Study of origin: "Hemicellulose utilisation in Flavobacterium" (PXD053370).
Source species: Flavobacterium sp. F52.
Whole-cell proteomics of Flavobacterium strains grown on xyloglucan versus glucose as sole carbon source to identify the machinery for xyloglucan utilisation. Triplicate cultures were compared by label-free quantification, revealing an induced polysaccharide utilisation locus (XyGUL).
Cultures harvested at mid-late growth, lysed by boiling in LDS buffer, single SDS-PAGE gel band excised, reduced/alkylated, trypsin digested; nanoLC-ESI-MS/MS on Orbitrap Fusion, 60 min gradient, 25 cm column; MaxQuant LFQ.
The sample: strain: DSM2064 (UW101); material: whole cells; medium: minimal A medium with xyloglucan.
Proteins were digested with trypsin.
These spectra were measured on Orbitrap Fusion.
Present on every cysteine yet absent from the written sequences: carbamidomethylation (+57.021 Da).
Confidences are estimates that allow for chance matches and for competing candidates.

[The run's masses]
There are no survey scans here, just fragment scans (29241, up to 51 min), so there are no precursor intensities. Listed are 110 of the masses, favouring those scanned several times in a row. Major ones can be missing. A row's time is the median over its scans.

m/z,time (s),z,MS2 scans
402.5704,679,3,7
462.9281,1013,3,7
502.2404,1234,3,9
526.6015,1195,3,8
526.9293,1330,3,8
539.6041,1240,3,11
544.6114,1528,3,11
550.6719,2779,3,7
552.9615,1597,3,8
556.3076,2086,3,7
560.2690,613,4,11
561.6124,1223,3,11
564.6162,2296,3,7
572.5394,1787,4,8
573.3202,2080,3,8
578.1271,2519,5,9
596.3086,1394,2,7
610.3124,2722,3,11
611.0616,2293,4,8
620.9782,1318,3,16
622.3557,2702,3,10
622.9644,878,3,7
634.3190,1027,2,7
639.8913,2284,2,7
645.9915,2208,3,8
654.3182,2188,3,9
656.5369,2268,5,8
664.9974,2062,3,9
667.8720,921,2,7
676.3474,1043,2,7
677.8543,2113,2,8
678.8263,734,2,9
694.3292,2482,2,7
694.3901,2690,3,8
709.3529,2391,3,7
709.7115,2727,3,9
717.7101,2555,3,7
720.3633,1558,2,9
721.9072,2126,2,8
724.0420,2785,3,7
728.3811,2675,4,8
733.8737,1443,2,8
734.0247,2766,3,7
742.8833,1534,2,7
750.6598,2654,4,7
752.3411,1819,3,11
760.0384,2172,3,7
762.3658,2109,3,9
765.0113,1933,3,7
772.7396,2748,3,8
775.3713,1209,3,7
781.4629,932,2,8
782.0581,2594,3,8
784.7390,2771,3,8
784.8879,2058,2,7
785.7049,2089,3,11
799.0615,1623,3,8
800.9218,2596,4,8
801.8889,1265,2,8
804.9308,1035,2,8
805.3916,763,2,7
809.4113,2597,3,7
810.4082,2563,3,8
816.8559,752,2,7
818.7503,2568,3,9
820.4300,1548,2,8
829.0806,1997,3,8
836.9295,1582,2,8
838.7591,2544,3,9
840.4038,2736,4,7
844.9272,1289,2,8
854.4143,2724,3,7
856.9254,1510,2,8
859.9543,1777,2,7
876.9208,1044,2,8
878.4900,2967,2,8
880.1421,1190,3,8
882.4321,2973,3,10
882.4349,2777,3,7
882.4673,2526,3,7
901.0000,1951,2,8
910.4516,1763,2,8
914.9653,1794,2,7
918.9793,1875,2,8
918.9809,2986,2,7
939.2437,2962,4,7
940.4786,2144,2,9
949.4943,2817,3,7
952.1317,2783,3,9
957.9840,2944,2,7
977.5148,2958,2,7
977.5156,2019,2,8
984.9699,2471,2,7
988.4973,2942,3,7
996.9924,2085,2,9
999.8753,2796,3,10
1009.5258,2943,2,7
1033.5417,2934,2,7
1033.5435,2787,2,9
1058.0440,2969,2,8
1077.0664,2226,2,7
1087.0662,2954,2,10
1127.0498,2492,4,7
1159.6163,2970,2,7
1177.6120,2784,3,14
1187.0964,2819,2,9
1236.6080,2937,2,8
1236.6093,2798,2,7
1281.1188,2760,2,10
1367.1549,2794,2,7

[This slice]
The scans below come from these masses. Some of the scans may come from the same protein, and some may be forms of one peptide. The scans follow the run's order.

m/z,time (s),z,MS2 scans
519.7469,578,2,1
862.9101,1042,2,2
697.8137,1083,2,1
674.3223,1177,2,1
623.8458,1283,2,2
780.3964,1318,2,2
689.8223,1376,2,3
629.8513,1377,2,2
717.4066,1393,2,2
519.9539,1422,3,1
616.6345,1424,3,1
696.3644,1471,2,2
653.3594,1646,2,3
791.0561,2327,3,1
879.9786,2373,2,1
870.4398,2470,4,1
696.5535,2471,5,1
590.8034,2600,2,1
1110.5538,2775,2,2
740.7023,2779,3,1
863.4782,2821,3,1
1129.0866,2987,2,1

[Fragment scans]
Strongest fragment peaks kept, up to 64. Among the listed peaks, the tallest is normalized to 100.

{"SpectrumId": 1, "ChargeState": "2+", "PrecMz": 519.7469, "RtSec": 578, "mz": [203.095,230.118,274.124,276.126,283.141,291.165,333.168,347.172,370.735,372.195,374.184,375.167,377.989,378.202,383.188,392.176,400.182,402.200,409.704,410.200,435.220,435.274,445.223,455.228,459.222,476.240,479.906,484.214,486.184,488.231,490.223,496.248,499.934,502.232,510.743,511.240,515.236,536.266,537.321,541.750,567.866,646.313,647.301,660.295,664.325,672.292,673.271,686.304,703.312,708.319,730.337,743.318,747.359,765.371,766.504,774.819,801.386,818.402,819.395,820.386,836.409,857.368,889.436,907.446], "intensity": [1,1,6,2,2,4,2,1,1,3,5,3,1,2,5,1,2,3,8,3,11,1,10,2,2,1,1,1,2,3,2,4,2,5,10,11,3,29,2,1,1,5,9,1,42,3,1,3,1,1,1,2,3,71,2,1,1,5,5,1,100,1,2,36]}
Fragment assignments:
291.165	y_3
378.202	y_4
435.220	y_5
536.266	y_6
664.325	y_7
765.371	y_8
383.188	y_8++
836.409	y_9
907.446	y_10
274.124	b_3
375.167	b_4
646.313	y_7-H2O
647.301	y_7-NH3
747.359	y_8-H2O
374.184	y_8-H2O++
818.402	y_9-H2O
409.704	y_9-H2O++
410.200	y_9-NH3++
889.436	y_10-H2O
445.223	y_10-H2O++
347.172	a_4
510.743	precursor-H2O++
402.200	internal-ATQT
511.240	precursor-H2O++ iso1
Assignment: MAATQTGSGSK [high, 99%]
Protein: Taurine catabolism dioxygenase TauD (SAMN02927916_1255, A0ABY0LG95, Flavobacterium anhuiense)

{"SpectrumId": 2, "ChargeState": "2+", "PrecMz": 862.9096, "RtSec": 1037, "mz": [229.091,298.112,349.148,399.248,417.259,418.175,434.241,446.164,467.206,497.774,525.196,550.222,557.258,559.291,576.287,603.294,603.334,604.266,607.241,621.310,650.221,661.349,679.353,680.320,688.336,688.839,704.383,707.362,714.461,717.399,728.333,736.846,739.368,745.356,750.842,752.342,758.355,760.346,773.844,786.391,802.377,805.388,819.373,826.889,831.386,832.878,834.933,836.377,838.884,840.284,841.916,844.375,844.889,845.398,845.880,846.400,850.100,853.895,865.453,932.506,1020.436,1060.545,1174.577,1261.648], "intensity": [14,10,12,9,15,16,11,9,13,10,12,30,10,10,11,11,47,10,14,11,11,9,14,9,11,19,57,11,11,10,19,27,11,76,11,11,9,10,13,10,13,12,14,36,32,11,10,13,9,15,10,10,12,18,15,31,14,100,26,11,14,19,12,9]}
Fragment assignments:
417.259	y_3
603.334	y_4
704.383	y_5
1060.545	y_8
559.291	y_9++
1174.577	y_10
1261.648	y_11
688.336	y_12++
745.356	y_13++
826.889	y_14++
349.148	b_3
550.222	b_5
607.241	b_6
1020.436	b_10
736.846	y_13-NH3++
446.164	b_4-NH3
853.895	precursor-NH3++
229.091	internal-NN
688.839	y_12++ iso1
Assignment: AYNNSGGENITWNRK at M+1 [fairly high, 90%]

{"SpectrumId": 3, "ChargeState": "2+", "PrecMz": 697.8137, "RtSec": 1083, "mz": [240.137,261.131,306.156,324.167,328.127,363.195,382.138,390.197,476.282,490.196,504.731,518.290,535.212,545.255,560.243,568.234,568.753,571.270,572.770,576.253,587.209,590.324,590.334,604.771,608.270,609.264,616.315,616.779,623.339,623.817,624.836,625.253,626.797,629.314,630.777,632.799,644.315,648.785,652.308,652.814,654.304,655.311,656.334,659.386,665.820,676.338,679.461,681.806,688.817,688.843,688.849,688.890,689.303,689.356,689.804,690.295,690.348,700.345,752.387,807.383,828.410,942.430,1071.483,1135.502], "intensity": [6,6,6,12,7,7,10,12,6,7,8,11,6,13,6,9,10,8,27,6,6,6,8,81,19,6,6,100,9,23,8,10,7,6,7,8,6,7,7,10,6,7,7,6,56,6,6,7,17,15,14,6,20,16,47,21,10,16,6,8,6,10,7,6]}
Fragment assignments:
363.195	y_3
476.282	y_4
623.339	y_5
942.430	y_8
1071.483	y_9
604.771	y_10++
654.304	y_11++
324.167	b_3
568.234	b_5
625.253	b_6
752.387	y_6-H2O
572.770	y_10-CH4SO++
306.156	b_3-H2O
665.820	precursor-CH4SO++
688.817	precursor-H2O++
689.303	precursor-NH3++
382.138	internal-HED
Assignment: SVHEDGM(+15.99)FLTSR [fairly high, 90%]
Protein: Large ribosomal subunit protein uL16 (rplP, A0A1G5J900, Flavobacterium anhuiense)

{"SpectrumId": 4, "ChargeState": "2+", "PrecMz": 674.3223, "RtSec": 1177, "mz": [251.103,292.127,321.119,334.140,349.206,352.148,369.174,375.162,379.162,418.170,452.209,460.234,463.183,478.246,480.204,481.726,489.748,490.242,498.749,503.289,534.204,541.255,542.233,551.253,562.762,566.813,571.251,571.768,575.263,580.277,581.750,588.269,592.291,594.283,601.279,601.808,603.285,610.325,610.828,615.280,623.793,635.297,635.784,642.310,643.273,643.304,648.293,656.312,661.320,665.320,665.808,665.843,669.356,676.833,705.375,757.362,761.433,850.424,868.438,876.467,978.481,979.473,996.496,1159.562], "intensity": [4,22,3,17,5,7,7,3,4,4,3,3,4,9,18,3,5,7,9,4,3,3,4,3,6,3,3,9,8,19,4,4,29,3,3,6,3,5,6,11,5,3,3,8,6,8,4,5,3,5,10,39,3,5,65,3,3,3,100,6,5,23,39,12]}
Fragment assignments:
349.206	y_3
478.246	y_4
592.291	y_5
705.375	y_6
868.438	y_7
996.496	y_8
498.749	y_8++
1159.562	y_9
580.277	y_9++
623.793	y_10++
352.148	b_3
480.204	b_4
643.273	b_5
460.234	y_4-H2O
575.263	y_5-NH3
850.424	y_7-H2O
978.481	y_8-H2O
979.473	y_8-NH3
489.748	y_8-H2O++
490.242	y_8-NH3++
571.768	y_9-NH3++
615.280	y_10-NH3++
334.140	b_3-H2O
463.183	b_4-NH3
452.209	a_4
665.320	precursor-H2O++
665.808	precursor-NH3++
251.103	internal-SY
292.127	internal-YQ
379.162	internal-SYQ
Assignment: TSYQYLNETTK [high, 99%]

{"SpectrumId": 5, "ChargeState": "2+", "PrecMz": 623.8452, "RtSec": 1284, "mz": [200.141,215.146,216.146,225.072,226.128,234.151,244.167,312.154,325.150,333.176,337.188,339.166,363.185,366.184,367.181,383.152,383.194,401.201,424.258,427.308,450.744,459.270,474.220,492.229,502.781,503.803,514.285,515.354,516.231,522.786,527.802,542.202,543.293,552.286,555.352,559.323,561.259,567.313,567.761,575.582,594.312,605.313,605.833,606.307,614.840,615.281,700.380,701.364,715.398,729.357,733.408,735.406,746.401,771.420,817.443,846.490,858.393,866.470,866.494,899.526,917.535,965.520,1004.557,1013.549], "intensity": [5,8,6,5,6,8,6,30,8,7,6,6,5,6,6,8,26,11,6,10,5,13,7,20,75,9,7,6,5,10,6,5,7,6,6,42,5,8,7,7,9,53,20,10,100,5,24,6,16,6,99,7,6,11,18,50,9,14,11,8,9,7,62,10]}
Fragment assignments:
363.185	y_3
492.229	y_4
605.313	y_5
733.408	y_6
846.490	y_7
917.535	y_8
459.270	y_8++
1004.557	y_9
502.781	y_9++
559.323	y_10++
401.201	b_4
514.285	b_5
1013.549	b_9
474.220	y_4-H2O
715.398	y_6-H2O
899.526	y_8-H2O
312.154	b_3-H2O
383.194	b_4-H2O
866.494	b_8-H2O
614.840	precursor-H2O++
Assignment: ELSAIKLEESK [high, 99%]

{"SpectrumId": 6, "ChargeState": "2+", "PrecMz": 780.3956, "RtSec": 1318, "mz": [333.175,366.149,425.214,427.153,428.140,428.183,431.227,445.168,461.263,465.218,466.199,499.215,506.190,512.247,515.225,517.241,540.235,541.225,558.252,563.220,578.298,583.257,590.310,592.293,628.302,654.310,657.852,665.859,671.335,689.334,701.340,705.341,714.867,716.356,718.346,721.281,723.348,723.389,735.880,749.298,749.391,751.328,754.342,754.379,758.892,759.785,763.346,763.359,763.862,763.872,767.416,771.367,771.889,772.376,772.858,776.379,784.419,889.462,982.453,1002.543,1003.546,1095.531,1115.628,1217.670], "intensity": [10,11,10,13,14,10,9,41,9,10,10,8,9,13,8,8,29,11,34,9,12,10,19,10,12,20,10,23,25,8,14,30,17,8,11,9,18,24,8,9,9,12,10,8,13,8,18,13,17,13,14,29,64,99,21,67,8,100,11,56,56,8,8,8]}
Fragment assignments:
333.175	y_3
590.310	y_5
705.341	y_6
776.379	y_7
889.462	y_8
1002.543	y_9
1115.628	y_10
665.859	y_12++
445.168	b_4
558.252	b_5
671.335	b_6
784.419	b_7
427.153	b_4-H2O
428.140	b_4-NH3
540.235	b_5-H2O
541.225	b_5-NH3
654.310	b_6-NH3
771.889	precursor-NH3++
1003.546	y_9 iso1
Assignment: DNNTLLIADEKADK [high, 99%]
Likely interfering peptide: NHNVIFENSAEASK (2+), giving b_3 366.149, b_4 465.218, y_6 592.293, y_9 982.453, y_10 1095.531

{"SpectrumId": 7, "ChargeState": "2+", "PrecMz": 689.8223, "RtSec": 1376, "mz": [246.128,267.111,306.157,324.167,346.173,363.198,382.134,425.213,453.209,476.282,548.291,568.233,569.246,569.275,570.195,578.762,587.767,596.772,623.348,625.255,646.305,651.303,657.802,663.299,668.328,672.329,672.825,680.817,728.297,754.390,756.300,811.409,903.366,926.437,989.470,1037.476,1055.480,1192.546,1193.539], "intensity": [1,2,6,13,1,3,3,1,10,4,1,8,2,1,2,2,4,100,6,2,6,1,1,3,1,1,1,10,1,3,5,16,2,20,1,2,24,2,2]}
Relative to scan 3, this peptide measures about 15.98 Da lighter. Recurring here: scan 3's b_3, b_5, b_6, y_3, y_4 and y_5. Shifted by that mass, divided by the ion's charge: that scan's y_8 to 926.437, y_9 to 1055.480, y_10++ to 596.772, y_11++ to 646.305.
Fragment assignments:
363.198	y_3
476.282	y_4
623.348	y_5
754.390	y_6
811.409	y_7
926.437	y_8
1055.480	y_9
1192.546	y_10
596.772	y_10++
646.305	y_11++
324.167	b_3
453.209	b_4
568.233	b_5
625.255	b_6
756.300	b_7
903.366	b_8
346.173	y_3-NH3
1037.476	y_9-H2O
587.767	y_10-H2O++
306.157	b_3-H2O
425.213	a_4
728.297	a_7
680.817	precursor-H2O++
382.134	internal-HED
Assignment: SVHEDGMFLTSR [high, 99%]
Protein: Large ribosomal subunit protein uL16 (rplP, A0A1G5J900, Flavobacterium anhuiense)

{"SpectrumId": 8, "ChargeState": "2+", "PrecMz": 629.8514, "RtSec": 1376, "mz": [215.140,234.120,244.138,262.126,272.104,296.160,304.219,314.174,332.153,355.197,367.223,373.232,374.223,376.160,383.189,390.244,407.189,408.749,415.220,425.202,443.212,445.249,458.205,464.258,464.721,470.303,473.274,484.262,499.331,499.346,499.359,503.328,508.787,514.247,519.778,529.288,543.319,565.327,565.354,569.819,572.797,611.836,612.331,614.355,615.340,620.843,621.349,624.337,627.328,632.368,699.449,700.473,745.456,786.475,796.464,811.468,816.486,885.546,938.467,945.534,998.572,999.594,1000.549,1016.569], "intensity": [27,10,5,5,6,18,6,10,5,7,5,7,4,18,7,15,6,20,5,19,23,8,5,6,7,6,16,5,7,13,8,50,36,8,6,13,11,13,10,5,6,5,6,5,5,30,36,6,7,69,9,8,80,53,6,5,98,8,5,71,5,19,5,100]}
Fragment assignments:
390.244	y_3
503.328	y_4
632.368	y_5
745.456	y_6
373.232	y_6++
816.486	y_7
408.749	y_7++
945.534	y_8
473.274	y_8++
1016.569	y_9
508.787	y_9++
565.327	y_10++
314.174	b_3
443.212	b_4
514.247	b_5
627.328	b_6
614.355	y_5-H2O
615.340	y_5-NH3
464.258	y_8-H2O++
998.572	y_9-H2O
296.160	b_3-H2O
425.202	b_4-H2O
938.467	b_9-H2O
215.140	a_2
415.220	a_4
620.843	precursor-H2O++
621.349	precursor-NH3++
Assignment: EIAEALEISKR [high, 99%]
Protein: Transcriptional regulatory protein DegU (degU_2, A0AAC9D3K3, Flavobacterium anhuiense)

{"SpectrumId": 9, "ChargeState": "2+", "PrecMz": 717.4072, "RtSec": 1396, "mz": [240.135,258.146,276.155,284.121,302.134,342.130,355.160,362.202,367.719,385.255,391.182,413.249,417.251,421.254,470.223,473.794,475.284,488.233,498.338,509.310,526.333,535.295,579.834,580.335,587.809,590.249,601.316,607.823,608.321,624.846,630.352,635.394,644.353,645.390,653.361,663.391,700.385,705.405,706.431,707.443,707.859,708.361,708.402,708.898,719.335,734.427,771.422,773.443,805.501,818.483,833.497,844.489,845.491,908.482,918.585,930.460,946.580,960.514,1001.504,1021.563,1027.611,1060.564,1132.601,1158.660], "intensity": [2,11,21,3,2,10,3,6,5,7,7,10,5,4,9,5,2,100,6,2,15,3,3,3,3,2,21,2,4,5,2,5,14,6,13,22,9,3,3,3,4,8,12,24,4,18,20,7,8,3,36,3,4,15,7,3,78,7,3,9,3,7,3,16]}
Fragment assignments:
276.155	y_2
391.182	y_3
488.233	y_4
601.316	y_5
700.385	y_6
771.422	y_7
908.482	y_8
1021.563	y_9
624.846	y_12++
653.361	y_13++
413.249	b_5
526.333	b_6
663.391	b_7
734.427	b_8
367.719	b_8++
833.497	b_9
417.251	b_9++
946.580	b_10
473.794	b_10++
1158.660	b_12
579.834	b_12++
644.353	b_13++
258.146	y_2-H2O
470.223	y_4-H2O
509.310	b_6-NH3
385.255	a_5
498.338	a_6
635.394	a_7
706.431	a_8
805.501	a_9
918.585	a_10
708.402	precursor-H2O++
708.898	precursor-NH3++
342.130	internal-PDE
421.254	internal-GILH
580.335	b_12++ iso1
Assignment: KGGGILHAVIPDEK [high, 99%]
Protein: Taurine catabolism dioxygenase TauD (SAMN02927916_1255, A0ABY0LG95, Flavobacterium anhuiense)
Likely interfering peptide: AETATDAQGLLSQK (2+), giving b_3 302.134, y_3 362.202, y_4 475.284, y_6 645.390, y_8 844.489, y_10 1060.564

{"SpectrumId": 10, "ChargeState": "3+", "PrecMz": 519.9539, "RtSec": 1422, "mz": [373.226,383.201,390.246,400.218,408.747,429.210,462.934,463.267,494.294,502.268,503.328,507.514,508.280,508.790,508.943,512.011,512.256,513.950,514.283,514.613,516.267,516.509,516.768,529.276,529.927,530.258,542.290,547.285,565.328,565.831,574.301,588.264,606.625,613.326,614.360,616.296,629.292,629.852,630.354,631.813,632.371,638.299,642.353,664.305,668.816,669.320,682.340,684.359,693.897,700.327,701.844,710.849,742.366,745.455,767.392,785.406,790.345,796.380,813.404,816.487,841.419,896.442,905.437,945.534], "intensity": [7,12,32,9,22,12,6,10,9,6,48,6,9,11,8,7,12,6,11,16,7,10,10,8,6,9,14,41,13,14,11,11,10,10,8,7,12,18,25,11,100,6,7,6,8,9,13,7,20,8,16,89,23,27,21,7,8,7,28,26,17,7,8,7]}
Compared with scan 8, this peptide measures about 299.15 Da heavier. Shared peaks include scan 8's y_5, y_6, y_6++, y_7, y_7++, y_8, y_9++ and y_10++. Moved by the same mass: scan 8's b_3 to 613.326 (b_6 here), b_4 to 742.366 (b_7 here), b_5 to 813.404 (b_8 here).
Fragment assignments:
390.246	y_3
503.328	y_4
632.371	y_5
745.455	y_6
373.226	y_6++
816.487	y_7
408.747	y_7++
945.534	y_8
508.790	y_9++
565.328	y_10++
629.852	y_11++
693.897	y_12++
462.934	y_12+++
429.210	b_4
542.290	b_5
613.326	b_6
742.366	b_7
813.404	b_8
614.360	y_5-H2O
796.380	b_8-NH3
785.406	a_8
513.950	precursor-H2O+++
514.283	precursor-NH3+++
514.613	precursor-NH3+++ iso1
565.831	y_10++ iso1
630.354	y_11++ iso1
Assignment: GNKEIAEALEISKR [high, 99%]
Protein: Transcriptional regulatory protein DegU (degU_2, A0AAC9D3K3, Flavobacterium anhuiense)

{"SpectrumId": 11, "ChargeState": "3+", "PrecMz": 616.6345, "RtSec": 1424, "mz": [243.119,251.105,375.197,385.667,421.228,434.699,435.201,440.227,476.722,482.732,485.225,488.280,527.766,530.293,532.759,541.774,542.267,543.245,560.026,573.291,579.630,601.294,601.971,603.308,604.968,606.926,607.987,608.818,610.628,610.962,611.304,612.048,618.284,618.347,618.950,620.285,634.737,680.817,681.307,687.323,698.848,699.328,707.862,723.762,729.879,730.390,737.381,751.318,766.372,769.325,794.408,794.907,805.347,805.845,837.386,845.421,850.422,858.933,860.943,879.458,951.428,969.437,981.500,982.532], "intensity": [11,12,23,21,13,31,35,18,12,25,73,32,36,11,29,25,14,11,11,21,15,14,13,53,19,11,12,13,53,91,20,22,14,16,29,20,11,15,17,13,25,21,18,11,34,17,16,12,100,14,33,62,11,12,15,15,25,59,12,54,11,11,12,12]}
Fragment assignments:
375.197	y_3
488.280	y_4
603.308	y_5
766.372	y_6
879.458	y_7
440.227	y_7++
608.818	y_10++
729.879	y_12++
794.408	y_13++
858.933	y_14++
769.325	b_6
434.699	b_7++
969.437	b_8
485.225	b_8++
541.774	b_9++
680.817	b_11++
837.386	b_14++
850.422	y_14-NH3++
751.318	b_6-H2O
951.428	b_8-H2O
476.722	b_8-NH3++
532.759	b_9-H2O++
610.628	precursor-H2O+++
610.962	precursor-NH3+++
794.907	y_13++ iso1
Assignment: MEENKHVTIYDIAER [high, 99%]
Protein: Alanine racemase (NU08_4279, A0A444VSR9, Flavobacterium anhuiense)

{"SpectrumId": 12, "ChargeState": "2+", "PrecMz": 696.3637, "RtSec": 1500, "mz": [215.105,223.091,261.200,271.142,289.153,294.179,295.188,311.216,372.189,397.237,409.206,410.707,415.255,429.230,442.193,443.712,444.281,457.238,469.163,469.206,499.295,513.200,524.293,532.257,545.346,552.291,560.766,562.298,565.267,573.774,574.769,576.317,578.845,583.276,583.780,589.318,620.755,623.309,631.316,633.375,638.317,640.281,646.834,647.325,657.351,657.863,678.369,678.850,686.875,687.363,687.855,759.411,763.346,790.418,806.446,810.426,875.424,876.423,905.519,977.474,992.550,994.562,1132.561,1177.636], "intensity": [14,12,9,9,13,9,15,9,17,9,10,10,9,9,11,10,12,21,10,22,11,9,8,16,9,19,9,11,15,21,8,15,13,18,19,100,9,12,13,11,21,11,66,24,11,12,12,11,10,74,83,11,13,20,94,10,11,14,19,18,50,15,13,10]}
Fragment assignments:
545.346	y_4
806.446	y_6
905.519	y_7
992.550	y_8
1177.636	y_10
589.318	y_10++
646.834	y_11++
215.105	b_2
623.309	b_11++
552.291	y_9-NH3++
638.317	y_11-NH3++
469.206	b_5-H2O
687.363	precursor-H2O++
687.855	precursor-NH3++
372.189	internal-GQSV
Assignment: VDGQSVFNRLEK [high, 99%]

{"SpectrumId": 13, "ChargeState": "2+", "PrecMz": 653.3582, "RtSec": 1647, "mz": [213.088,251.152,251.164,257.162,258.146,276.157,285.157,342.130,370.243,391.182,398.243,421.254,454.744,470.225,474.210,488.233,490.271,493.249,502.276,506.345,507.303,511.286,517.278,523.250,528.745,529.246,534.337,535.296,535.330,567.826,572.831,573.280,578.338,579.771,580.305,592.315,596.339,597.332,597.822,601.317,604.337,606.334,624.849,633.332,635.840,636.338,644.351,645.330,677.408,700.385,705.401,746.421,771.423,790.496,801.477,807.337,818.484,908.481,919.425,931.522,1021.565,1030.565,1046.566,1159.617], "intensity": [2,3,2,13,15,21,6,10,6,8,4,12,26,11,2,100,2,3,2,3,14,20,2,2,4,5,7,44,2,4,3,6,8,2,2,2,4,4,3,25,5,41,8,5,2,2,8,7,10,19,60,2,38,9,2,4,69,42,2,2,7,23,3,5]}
Compared with scan 9, this peptide measures about 128.10 Da lighter. Shared peaks include that scan's y_3, y_4, y_5, y_6, y_7, y_8, y_9 and y_12++. Moved by the same mass: that scan's b_5 to 285.157 (b_4 here), b_6 to 398.243 (b_5 here), b_7 to 535.296 (b_6 here), b_8 to 606.334 (b_7 here), b_9 to 705.401 (b_8 here).
Fragment assignments:
276.157	y_2
391.182	y_3
488.233	y_4
601.317	y_5
700.385	y_6
771.423	y_7
908.481	y_8
454.744	y_8++
1021.565	y_9
511.286	y_9++
567.826	y_10++
596.339	y_11++
624.849	y_12++
285.157	b_4
398.243	b_5
535.296	b_6
606.334	b_7
705.401	b_8
818.484	b_9
1030.565	b_11
1159.617	b_12
580.305	b_12++
258.146	y_2-H2O
470.225	y_4-H2O
502.276	y_9-H2O++
257.162	a_4
370.243	a_5
507.303	a_6
578.338	a_7
677.408	a_8
790.496	a_9
644.351	precursor-H2O++
213.088	internal-PD
342.130	internal-PDE
421.254	internal-GILH
Assignment: GGGILHAVIPDEK [high, 99%]
Protein: Taurine catabolism dioxygenase TauD (SAMN02927916_1255, A0ABY0LG95, Flavobacterium anhuiense)

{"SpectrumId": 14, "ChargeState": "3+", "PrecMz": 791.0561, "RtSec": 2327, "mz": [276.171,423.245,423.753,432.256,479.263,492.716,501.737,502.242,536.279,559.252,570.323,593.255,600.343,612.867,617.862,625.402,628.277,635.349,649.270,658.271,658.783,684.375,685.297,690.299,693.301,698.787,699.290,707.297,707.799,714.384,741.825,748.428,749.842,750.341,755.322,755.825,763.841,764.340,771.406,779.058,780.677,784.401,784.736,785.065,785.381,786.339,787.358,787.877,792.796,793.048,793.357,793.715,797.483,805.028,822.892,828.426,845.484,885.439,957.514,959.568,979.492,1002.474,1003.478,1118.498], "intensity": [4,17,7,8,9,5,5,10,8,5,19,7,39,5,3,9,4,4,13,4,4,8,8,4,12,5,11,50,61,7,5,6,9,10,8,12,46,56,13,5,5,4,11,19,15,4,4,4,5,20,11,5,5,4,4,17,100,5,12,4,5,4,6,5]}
Fragment assignments:
536.279	y_4
635.349	y_5
748.428	y_6
845.484	y_7
423.245	y_7++
492.716	b_8++
593.255	b_10++
707.297	b_12++
763.841	b_13++
698.787	b_12-NH3++
755.322	b_13-NH3++
785.381	precursor-NH3+++
707.799	b_12++ iso1
755.825	b_13-NH3++ iso1
764.340	b_13++ iso1
Assignment: DTAHFHQFSNNNIPLVFVDR [fairly high, 90%]
Protein: Alanine racemase (NU08_4279, A0A444VSR9, Flavobacterium anhuiense)

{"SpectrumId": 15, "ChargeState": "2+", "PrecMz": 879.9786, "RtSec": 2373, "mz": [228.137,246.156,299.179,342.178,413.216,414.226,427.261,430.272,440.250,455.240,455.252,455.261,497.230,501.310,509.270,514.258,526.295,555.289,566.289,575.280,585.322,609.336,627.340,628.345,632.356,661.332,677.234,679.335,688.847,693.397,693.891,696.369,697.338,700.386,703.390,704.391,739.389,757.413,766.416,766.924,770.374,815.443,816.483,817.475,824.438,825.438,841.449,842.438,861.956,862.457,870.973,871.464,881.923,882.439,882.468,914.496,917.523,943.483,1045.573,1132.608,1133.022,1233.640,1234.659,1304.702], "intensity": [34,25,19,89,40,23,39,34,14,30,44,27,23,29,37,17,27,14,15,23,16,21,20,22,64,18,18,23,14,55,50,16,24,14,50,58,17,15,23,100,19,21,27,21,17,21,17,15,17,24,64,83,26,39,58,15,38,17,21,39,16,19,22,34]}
Fragment assignments:
246.156	y_2
430.272	y_4
501.310	y_5
632.356	y_6
703.390	y_7
816.483	y_8
917.523	y_9
1045.573	y_10
1132.608	y_11
1233.640	y_12
1304.702	y_13
766.416	y_15++
228.137	b_2
342.178	b_3
455.261	b_4
526.295	b_5
627.340	b_6
842.438	b_8
943.483	b_9
700.386	y_14-H2O++
757.413	y_15-H2O++
509.270	b_5-NH3
609.336	b_6-H2O
696.369	b_7-H2O
697.338	b_7-NH3
824.438	b_8-H2O
870.973	precursor-H2O++
871.464	precursor-NH3++
413.216	internal-NNLA
Assignment: INNLATSQTLAMAALAR [high, 99%]
Protein: Aminotransferase (SAMN02927916_4444, A0ABY0M3W9, Flavobacterium anhuiense)

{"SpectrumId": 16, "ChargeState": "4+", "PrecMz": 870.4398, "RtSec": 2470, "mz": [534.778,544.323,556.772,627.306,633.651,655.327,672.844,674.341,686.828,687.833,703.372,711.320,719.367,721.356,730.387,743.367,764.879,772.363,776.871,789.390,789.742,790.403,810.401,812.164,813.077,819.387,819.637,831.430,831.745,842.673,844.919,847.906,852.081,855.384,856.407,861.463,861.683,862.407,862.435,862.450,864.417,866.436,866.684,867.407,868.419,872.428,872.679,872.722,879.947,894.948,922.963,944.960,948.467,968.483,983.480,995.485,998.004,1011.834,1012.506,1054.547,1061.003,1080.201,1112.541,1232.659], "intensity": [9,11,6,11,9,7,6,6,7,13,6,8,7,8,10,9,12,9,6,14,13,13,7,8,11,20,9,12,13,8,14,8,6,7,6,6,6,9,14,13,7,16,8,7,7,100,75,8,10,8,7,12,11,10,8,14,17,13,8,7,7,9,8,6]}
Fragment assignments:
655.327	y_13++
789.742	y_22+++
1011.834	y_27+++
983.480	b_8
1112.541	b_9
556.772	b_9++
686.828	b_11++
743.367	b_12++
831.430	b_22+++
819.387	b_7-NH3
Assignment: IQGFKDFFEPYLVHSFTIGHAGSDISHLTSK [low, 60%]

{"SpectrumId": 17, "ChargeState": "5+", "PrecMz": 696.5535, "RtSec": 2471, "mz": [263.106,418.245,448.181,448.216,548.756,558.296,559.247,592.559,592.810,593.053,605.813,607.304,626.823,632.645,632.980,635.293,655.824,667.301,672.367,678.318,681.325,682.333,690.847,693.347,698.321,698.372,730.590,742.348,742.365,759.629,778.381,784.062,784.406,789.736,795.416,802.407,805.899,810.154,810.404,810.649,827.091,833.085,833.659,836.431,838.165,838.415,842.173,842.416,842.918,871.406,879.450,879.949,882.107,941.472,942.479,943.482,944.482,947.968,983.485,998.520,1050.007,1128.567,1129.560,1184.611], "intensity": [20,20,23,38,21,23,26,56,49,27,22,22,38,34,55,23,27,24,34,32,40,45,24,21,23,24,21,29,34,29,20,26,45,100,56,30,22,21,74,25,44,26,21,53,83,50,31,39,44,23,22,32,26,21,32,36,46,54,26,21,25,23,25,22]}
Fragment assignments:
672.367	y_6
558.296	y_11++
626.823	y_12++
879.450	y_17++
947.968	y_18++
789.736	y_22+++
836.431	b_7
983.485	b_8
678.318	b_11-NH3++
784.406	b_13-NH3++
879.949	y_17++ iso1
Assignment: IQGFKDFFEPYLVHSFTIGHAGSDISHLTSK [fairly high, 90%]

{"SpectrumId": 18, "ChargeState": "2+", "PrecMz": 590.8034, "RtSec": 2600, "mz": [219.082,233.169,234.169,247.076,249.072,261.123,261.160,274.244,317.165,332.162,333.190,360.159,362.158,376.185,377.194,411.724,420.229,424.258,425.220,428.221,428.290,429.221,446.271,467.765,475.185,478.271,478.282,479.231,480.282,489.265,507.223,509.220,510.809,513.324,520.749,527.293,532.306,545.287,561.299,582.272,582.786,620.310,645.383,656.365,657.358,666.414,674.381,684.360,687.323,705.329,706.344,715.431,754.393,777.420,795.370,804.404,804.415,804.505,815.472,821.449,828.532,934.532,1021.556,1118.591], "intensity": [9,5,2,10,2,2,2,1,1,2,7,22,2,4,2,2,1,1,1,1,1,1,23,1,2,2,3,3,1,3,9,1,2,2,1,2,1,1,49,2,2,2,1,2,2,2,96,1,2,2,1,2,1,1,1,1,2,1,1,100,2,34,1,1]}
Fragment assignments:
333.190	y_3
446.271	y_4
561.299	y_5
674.381	y_6
821.449	y_7
934.532	y_8
467.765	y_8++
247.076	b_2
360.159	b_3
507.223	b_4
620.310	b_5
656.365	y_6-H2O
657.358	y_6-NH3
804.415	y_7-NH3
219.082	a_2
332.162	a_3
479.231	a_4
261.160	internal-LF
376.185	internal-FLD
Assignment: DMLFLDLTGR [high, 99%]

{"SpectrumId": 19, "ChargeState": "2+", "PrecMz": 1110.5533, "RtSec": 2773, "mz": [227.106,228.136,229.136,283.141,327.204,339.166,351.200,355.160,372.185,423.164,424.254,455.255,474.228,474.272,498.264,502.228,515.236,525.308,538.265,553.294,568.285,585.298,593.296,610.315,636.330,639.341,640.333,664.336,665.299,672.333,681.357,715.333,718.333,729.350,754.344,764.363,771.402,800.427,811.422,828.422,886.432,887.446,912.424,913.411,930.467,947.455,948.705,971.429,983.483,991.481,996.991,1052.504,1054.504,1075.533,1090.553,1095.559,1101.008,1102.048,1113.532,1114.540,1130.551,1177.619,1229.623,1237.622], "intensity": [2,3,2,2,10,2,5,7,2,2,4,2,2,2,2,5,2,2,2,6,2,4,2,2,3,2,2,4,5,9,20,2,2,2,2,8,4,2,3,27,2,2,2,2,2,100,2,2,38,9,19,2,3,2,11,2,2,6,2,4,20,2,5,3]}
Fragment assignments:
351.200	y_3
498.264	y_4
585.298	y_5
672.333	y_6
771.402	y_7
886.432	y_8
983.483	y_9
1130.551	y_10
1229.623	y_11
947.455	y_17++
996.991	y_18++
228.136	b_2
327.204	b_3
424.254	b_4
553.294	b_5
610.315	b_6
681.357	b_7
828.422	b_8
991.481	b_9
1090.553	b_10
1237.622	b_11
568.285	y_5-NH3
1113.532	y_10-NH3
593.296	b_6-NH3
664.336	b_7-NH3
800.427	a_8
1102.048	precursor-NH3++
355.160	internal-PEGA
502.228	internal-PEGAF
Assignment: INVPEGAFYVFPDVSSFFGK [high, 99%]
Protein: Aminotransferase (SAMN02927916_4444, A0ABY0M3W9, Flavobacterium anhuiense)

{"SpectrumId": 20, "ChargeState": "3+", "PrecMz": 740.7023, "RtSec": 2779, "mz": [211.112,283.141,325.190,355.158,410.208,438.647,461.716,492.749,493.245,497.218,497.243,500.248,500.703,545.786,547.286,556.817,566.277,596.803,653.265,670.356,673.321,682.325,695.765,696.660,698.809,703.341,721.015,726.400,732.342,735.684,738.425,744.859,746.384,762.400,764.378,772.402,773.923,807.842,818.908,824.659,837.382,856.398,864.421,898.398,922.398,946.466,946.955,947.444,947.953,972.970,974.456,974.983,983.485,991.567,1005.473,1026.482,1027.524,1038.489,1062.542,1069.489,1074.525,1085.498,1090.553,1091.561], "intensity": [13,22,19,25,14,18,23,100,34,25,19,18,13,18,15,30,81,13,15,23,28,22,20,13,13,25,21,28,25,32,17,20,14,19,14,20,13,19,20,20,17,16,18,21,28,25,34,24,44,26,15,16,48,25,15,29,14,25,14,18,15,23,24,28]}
Same neutral mass as scan 19, in a different charge state and at about the same time. The peaks in common include scan 19's b_10, y_9 and y_17++.
Fragment assignments:
983.485	y_9
947.444	y_17++
1090.553	b_10
211.112	b_2-NH3
974.456	b_9-NH3
947.953	y_17++ iso1
1091.561	b_10 iso1
Assignment: INVPEGAFYVFPDVSSFFGK [low, 60%]
Protein: Aminotransferase (SAMN02927916_4444, A0ABY0M3W9, Flavobacterium anhuiense), if the peptide is right

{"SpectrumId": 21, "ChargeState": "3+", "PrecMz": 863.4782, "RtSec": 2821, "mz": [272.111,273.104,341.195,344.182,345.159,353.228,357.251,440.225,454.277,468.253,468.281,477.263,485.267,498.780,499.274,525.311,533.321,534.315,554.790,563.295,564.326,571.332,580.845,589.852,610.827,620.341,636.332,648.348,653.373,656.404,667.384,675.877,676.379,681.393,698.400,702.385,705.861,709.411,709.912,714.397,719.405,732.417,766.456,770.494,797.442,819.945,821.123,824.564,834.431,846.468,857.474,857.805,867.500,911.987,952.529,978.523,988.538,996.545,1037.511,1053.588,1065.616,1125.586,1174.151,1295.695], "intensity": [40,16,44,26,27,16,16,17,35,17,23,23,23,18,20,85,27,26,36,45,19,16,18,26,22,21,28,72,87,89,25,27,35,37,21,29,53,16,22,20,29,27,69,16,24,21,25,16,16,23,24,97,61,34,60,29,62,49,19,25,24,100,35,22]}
Fragment assignments:
341.195	y_3
454.277	y_4
525.311	y_5
653.373	y_6
766.456	y_7
867.500	y_8
996.545	y_9
498.780	y_9++
1125.586	y_10
563.295	y_10++
1295.695	y_12
648.348	y_12++
705.861	y_13++
988.538	y_18++
485.267	b_4
952.529	b_8
1065.616	b_9
533.321	b_9++
589.852	b_10++
675.877	b_12++
732.417	b_13++
911.987	b_16++
978.523	y_9-H2O
554.790	y_10-NH3++
610.827	y_11-H2O++
468.253	b_8-NH3++
580.845	b_10-H2O++
857.474	precursor-H2O+++
857.805	precursor-NH3+++
344.182	internal-ETL
468.281	internal-LEKP
676.379	b_12++ iso1
Assignment: ELLEKPIELLDGIEETLQALHGK [high, 99%]

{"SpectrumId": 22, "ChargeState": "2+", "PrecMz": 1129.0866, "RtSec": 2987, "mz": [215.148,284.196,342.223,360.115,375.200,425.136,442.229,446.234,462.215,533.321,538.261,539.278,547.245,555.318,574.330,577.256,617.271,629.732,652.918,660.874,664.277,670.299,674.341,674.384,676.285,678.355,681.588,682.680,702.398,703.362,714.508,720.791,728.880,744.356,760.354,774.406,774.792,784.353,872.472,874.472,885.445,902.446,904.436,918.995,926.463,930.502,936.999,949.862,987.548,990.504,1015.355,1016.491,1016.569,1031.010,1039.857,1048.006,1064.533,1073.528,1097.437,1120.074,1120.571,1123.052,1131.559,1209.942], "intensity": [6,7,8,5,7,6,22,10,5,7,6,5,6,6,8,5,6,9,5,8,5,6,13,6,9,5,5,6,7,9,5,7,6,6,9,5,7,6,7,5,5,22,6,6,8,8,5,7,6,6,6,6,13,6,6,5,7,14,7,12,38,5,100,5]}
Fragment assignments:
375.200	y_3
446.234	y_4
674.341	y_6
678.355	y_12++
442.229	b_4
555.318	b_5
902.446	b_8
885.445	b_8-NH3
1120.074	precursor-H2O++
1120.571	precursor-NH3++
284.196	internal-LGI
Assignment: QALELFAELGIFNHVEAEAR [fairly high, 90%]

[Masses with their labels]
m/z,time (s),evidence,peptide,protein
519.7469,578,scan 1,MAATQTGSGSK,Taurine catabolism dioxygenase TauD (A0ABY0LG95)
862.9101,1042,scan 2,AYNNSGGENITWNRK at M+1,-
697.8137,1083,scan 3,SVHEDGM(+15.99)FLTSR,rplP
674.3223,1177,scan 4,TSYQYLNETTK,-
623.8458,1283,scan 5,ELSAIKLEESK,-
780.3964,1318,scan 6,DNNTLLIADEKADK,-
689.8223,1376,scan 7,SVHEDGMFLTSR,rplP
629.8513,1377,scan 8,EIAEALEISKR,Transcriptional regulatory protein DegU (A0AAC9D3K3)
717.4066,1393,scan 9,KGGGILHAVIPDEK,Taurine catabolism dioxygenase TauD (A0ABY0LG95)
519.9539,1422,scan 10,GNKEIAEALEISKR,Transcriptional regulatory protein DegU (A0AAC9D3K3)
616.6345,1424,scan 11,MEENKHVTIYDIAER,Alanine racemase (A0A444VSR9)
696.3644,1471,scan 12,VDGQSVFNRLEK,-
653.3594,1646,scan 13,GGGILHAVIPDEK,Taurine catabolism dioxygenase TauD (A0ABY0LG95)
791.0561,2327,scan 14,DTAHFHQFSNNNIPLVFVDR,Alanine racemase (A0A444VSR9)
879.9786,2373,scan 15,INNLATSQTLAMAALAR,Aminotransferase (A0ABY0M3W9)
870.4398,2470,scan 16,IQGFKDFFEPYLVHSFTIGHAGSDISHLTSK (uncertain),-
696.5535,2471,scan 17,IQGFKDFFEPYLVHSFTIGHAGSDISHLTSK,-
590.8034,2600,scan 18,DMLFLDLTGR,-
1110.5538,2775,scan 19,INVPEGAFYVFPDVSSFFGK,Aminotransferase (A0ABY0M3W9)
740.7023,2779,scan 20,INVPEGAFYVFPDVSSFFGK (uncertain),"Aminotransferase (A0ABY0M3W9), if the peptide is right"
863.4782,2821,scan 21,ELLEKPIELLDGIEETLQALHGK,-
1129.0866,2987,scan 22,QALELFAELGIFNHVEAEAR,-

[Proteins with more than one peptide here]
- Scans 1, 9 and 13: 3 peptides of Taurine catabolism dioxygenase TauD (SAMN02927916_1255, A0ABY0LG95, Flavobacterium anhuiense). These scans cover residues 146-170 of its 370 residues.
- Scans 8 and 10: 2 peptides of Transcriptional regulatory protein DegU (degU_2, A0AAC9D3K3, Flavobacterium anhuiense). These scans cover residues 175-188 of its 219 residues.
- Scans 11 and 14: 2 peptides of Alanine racemase (NU08_4279, A0A444VSR9, Flavobacterium anhuiense). These scans cover residues 1-15 and 134-153 of its 342 residues.
- Scans 15 and 19: 2 peptides of Aminotransferase (SAMN02927916_4444, A0ABY0M3W9, Flavobacterium anhuiense). These scans cover residues 9-25 and 316-335 of its 396 residues. Scan 20 may belong here too.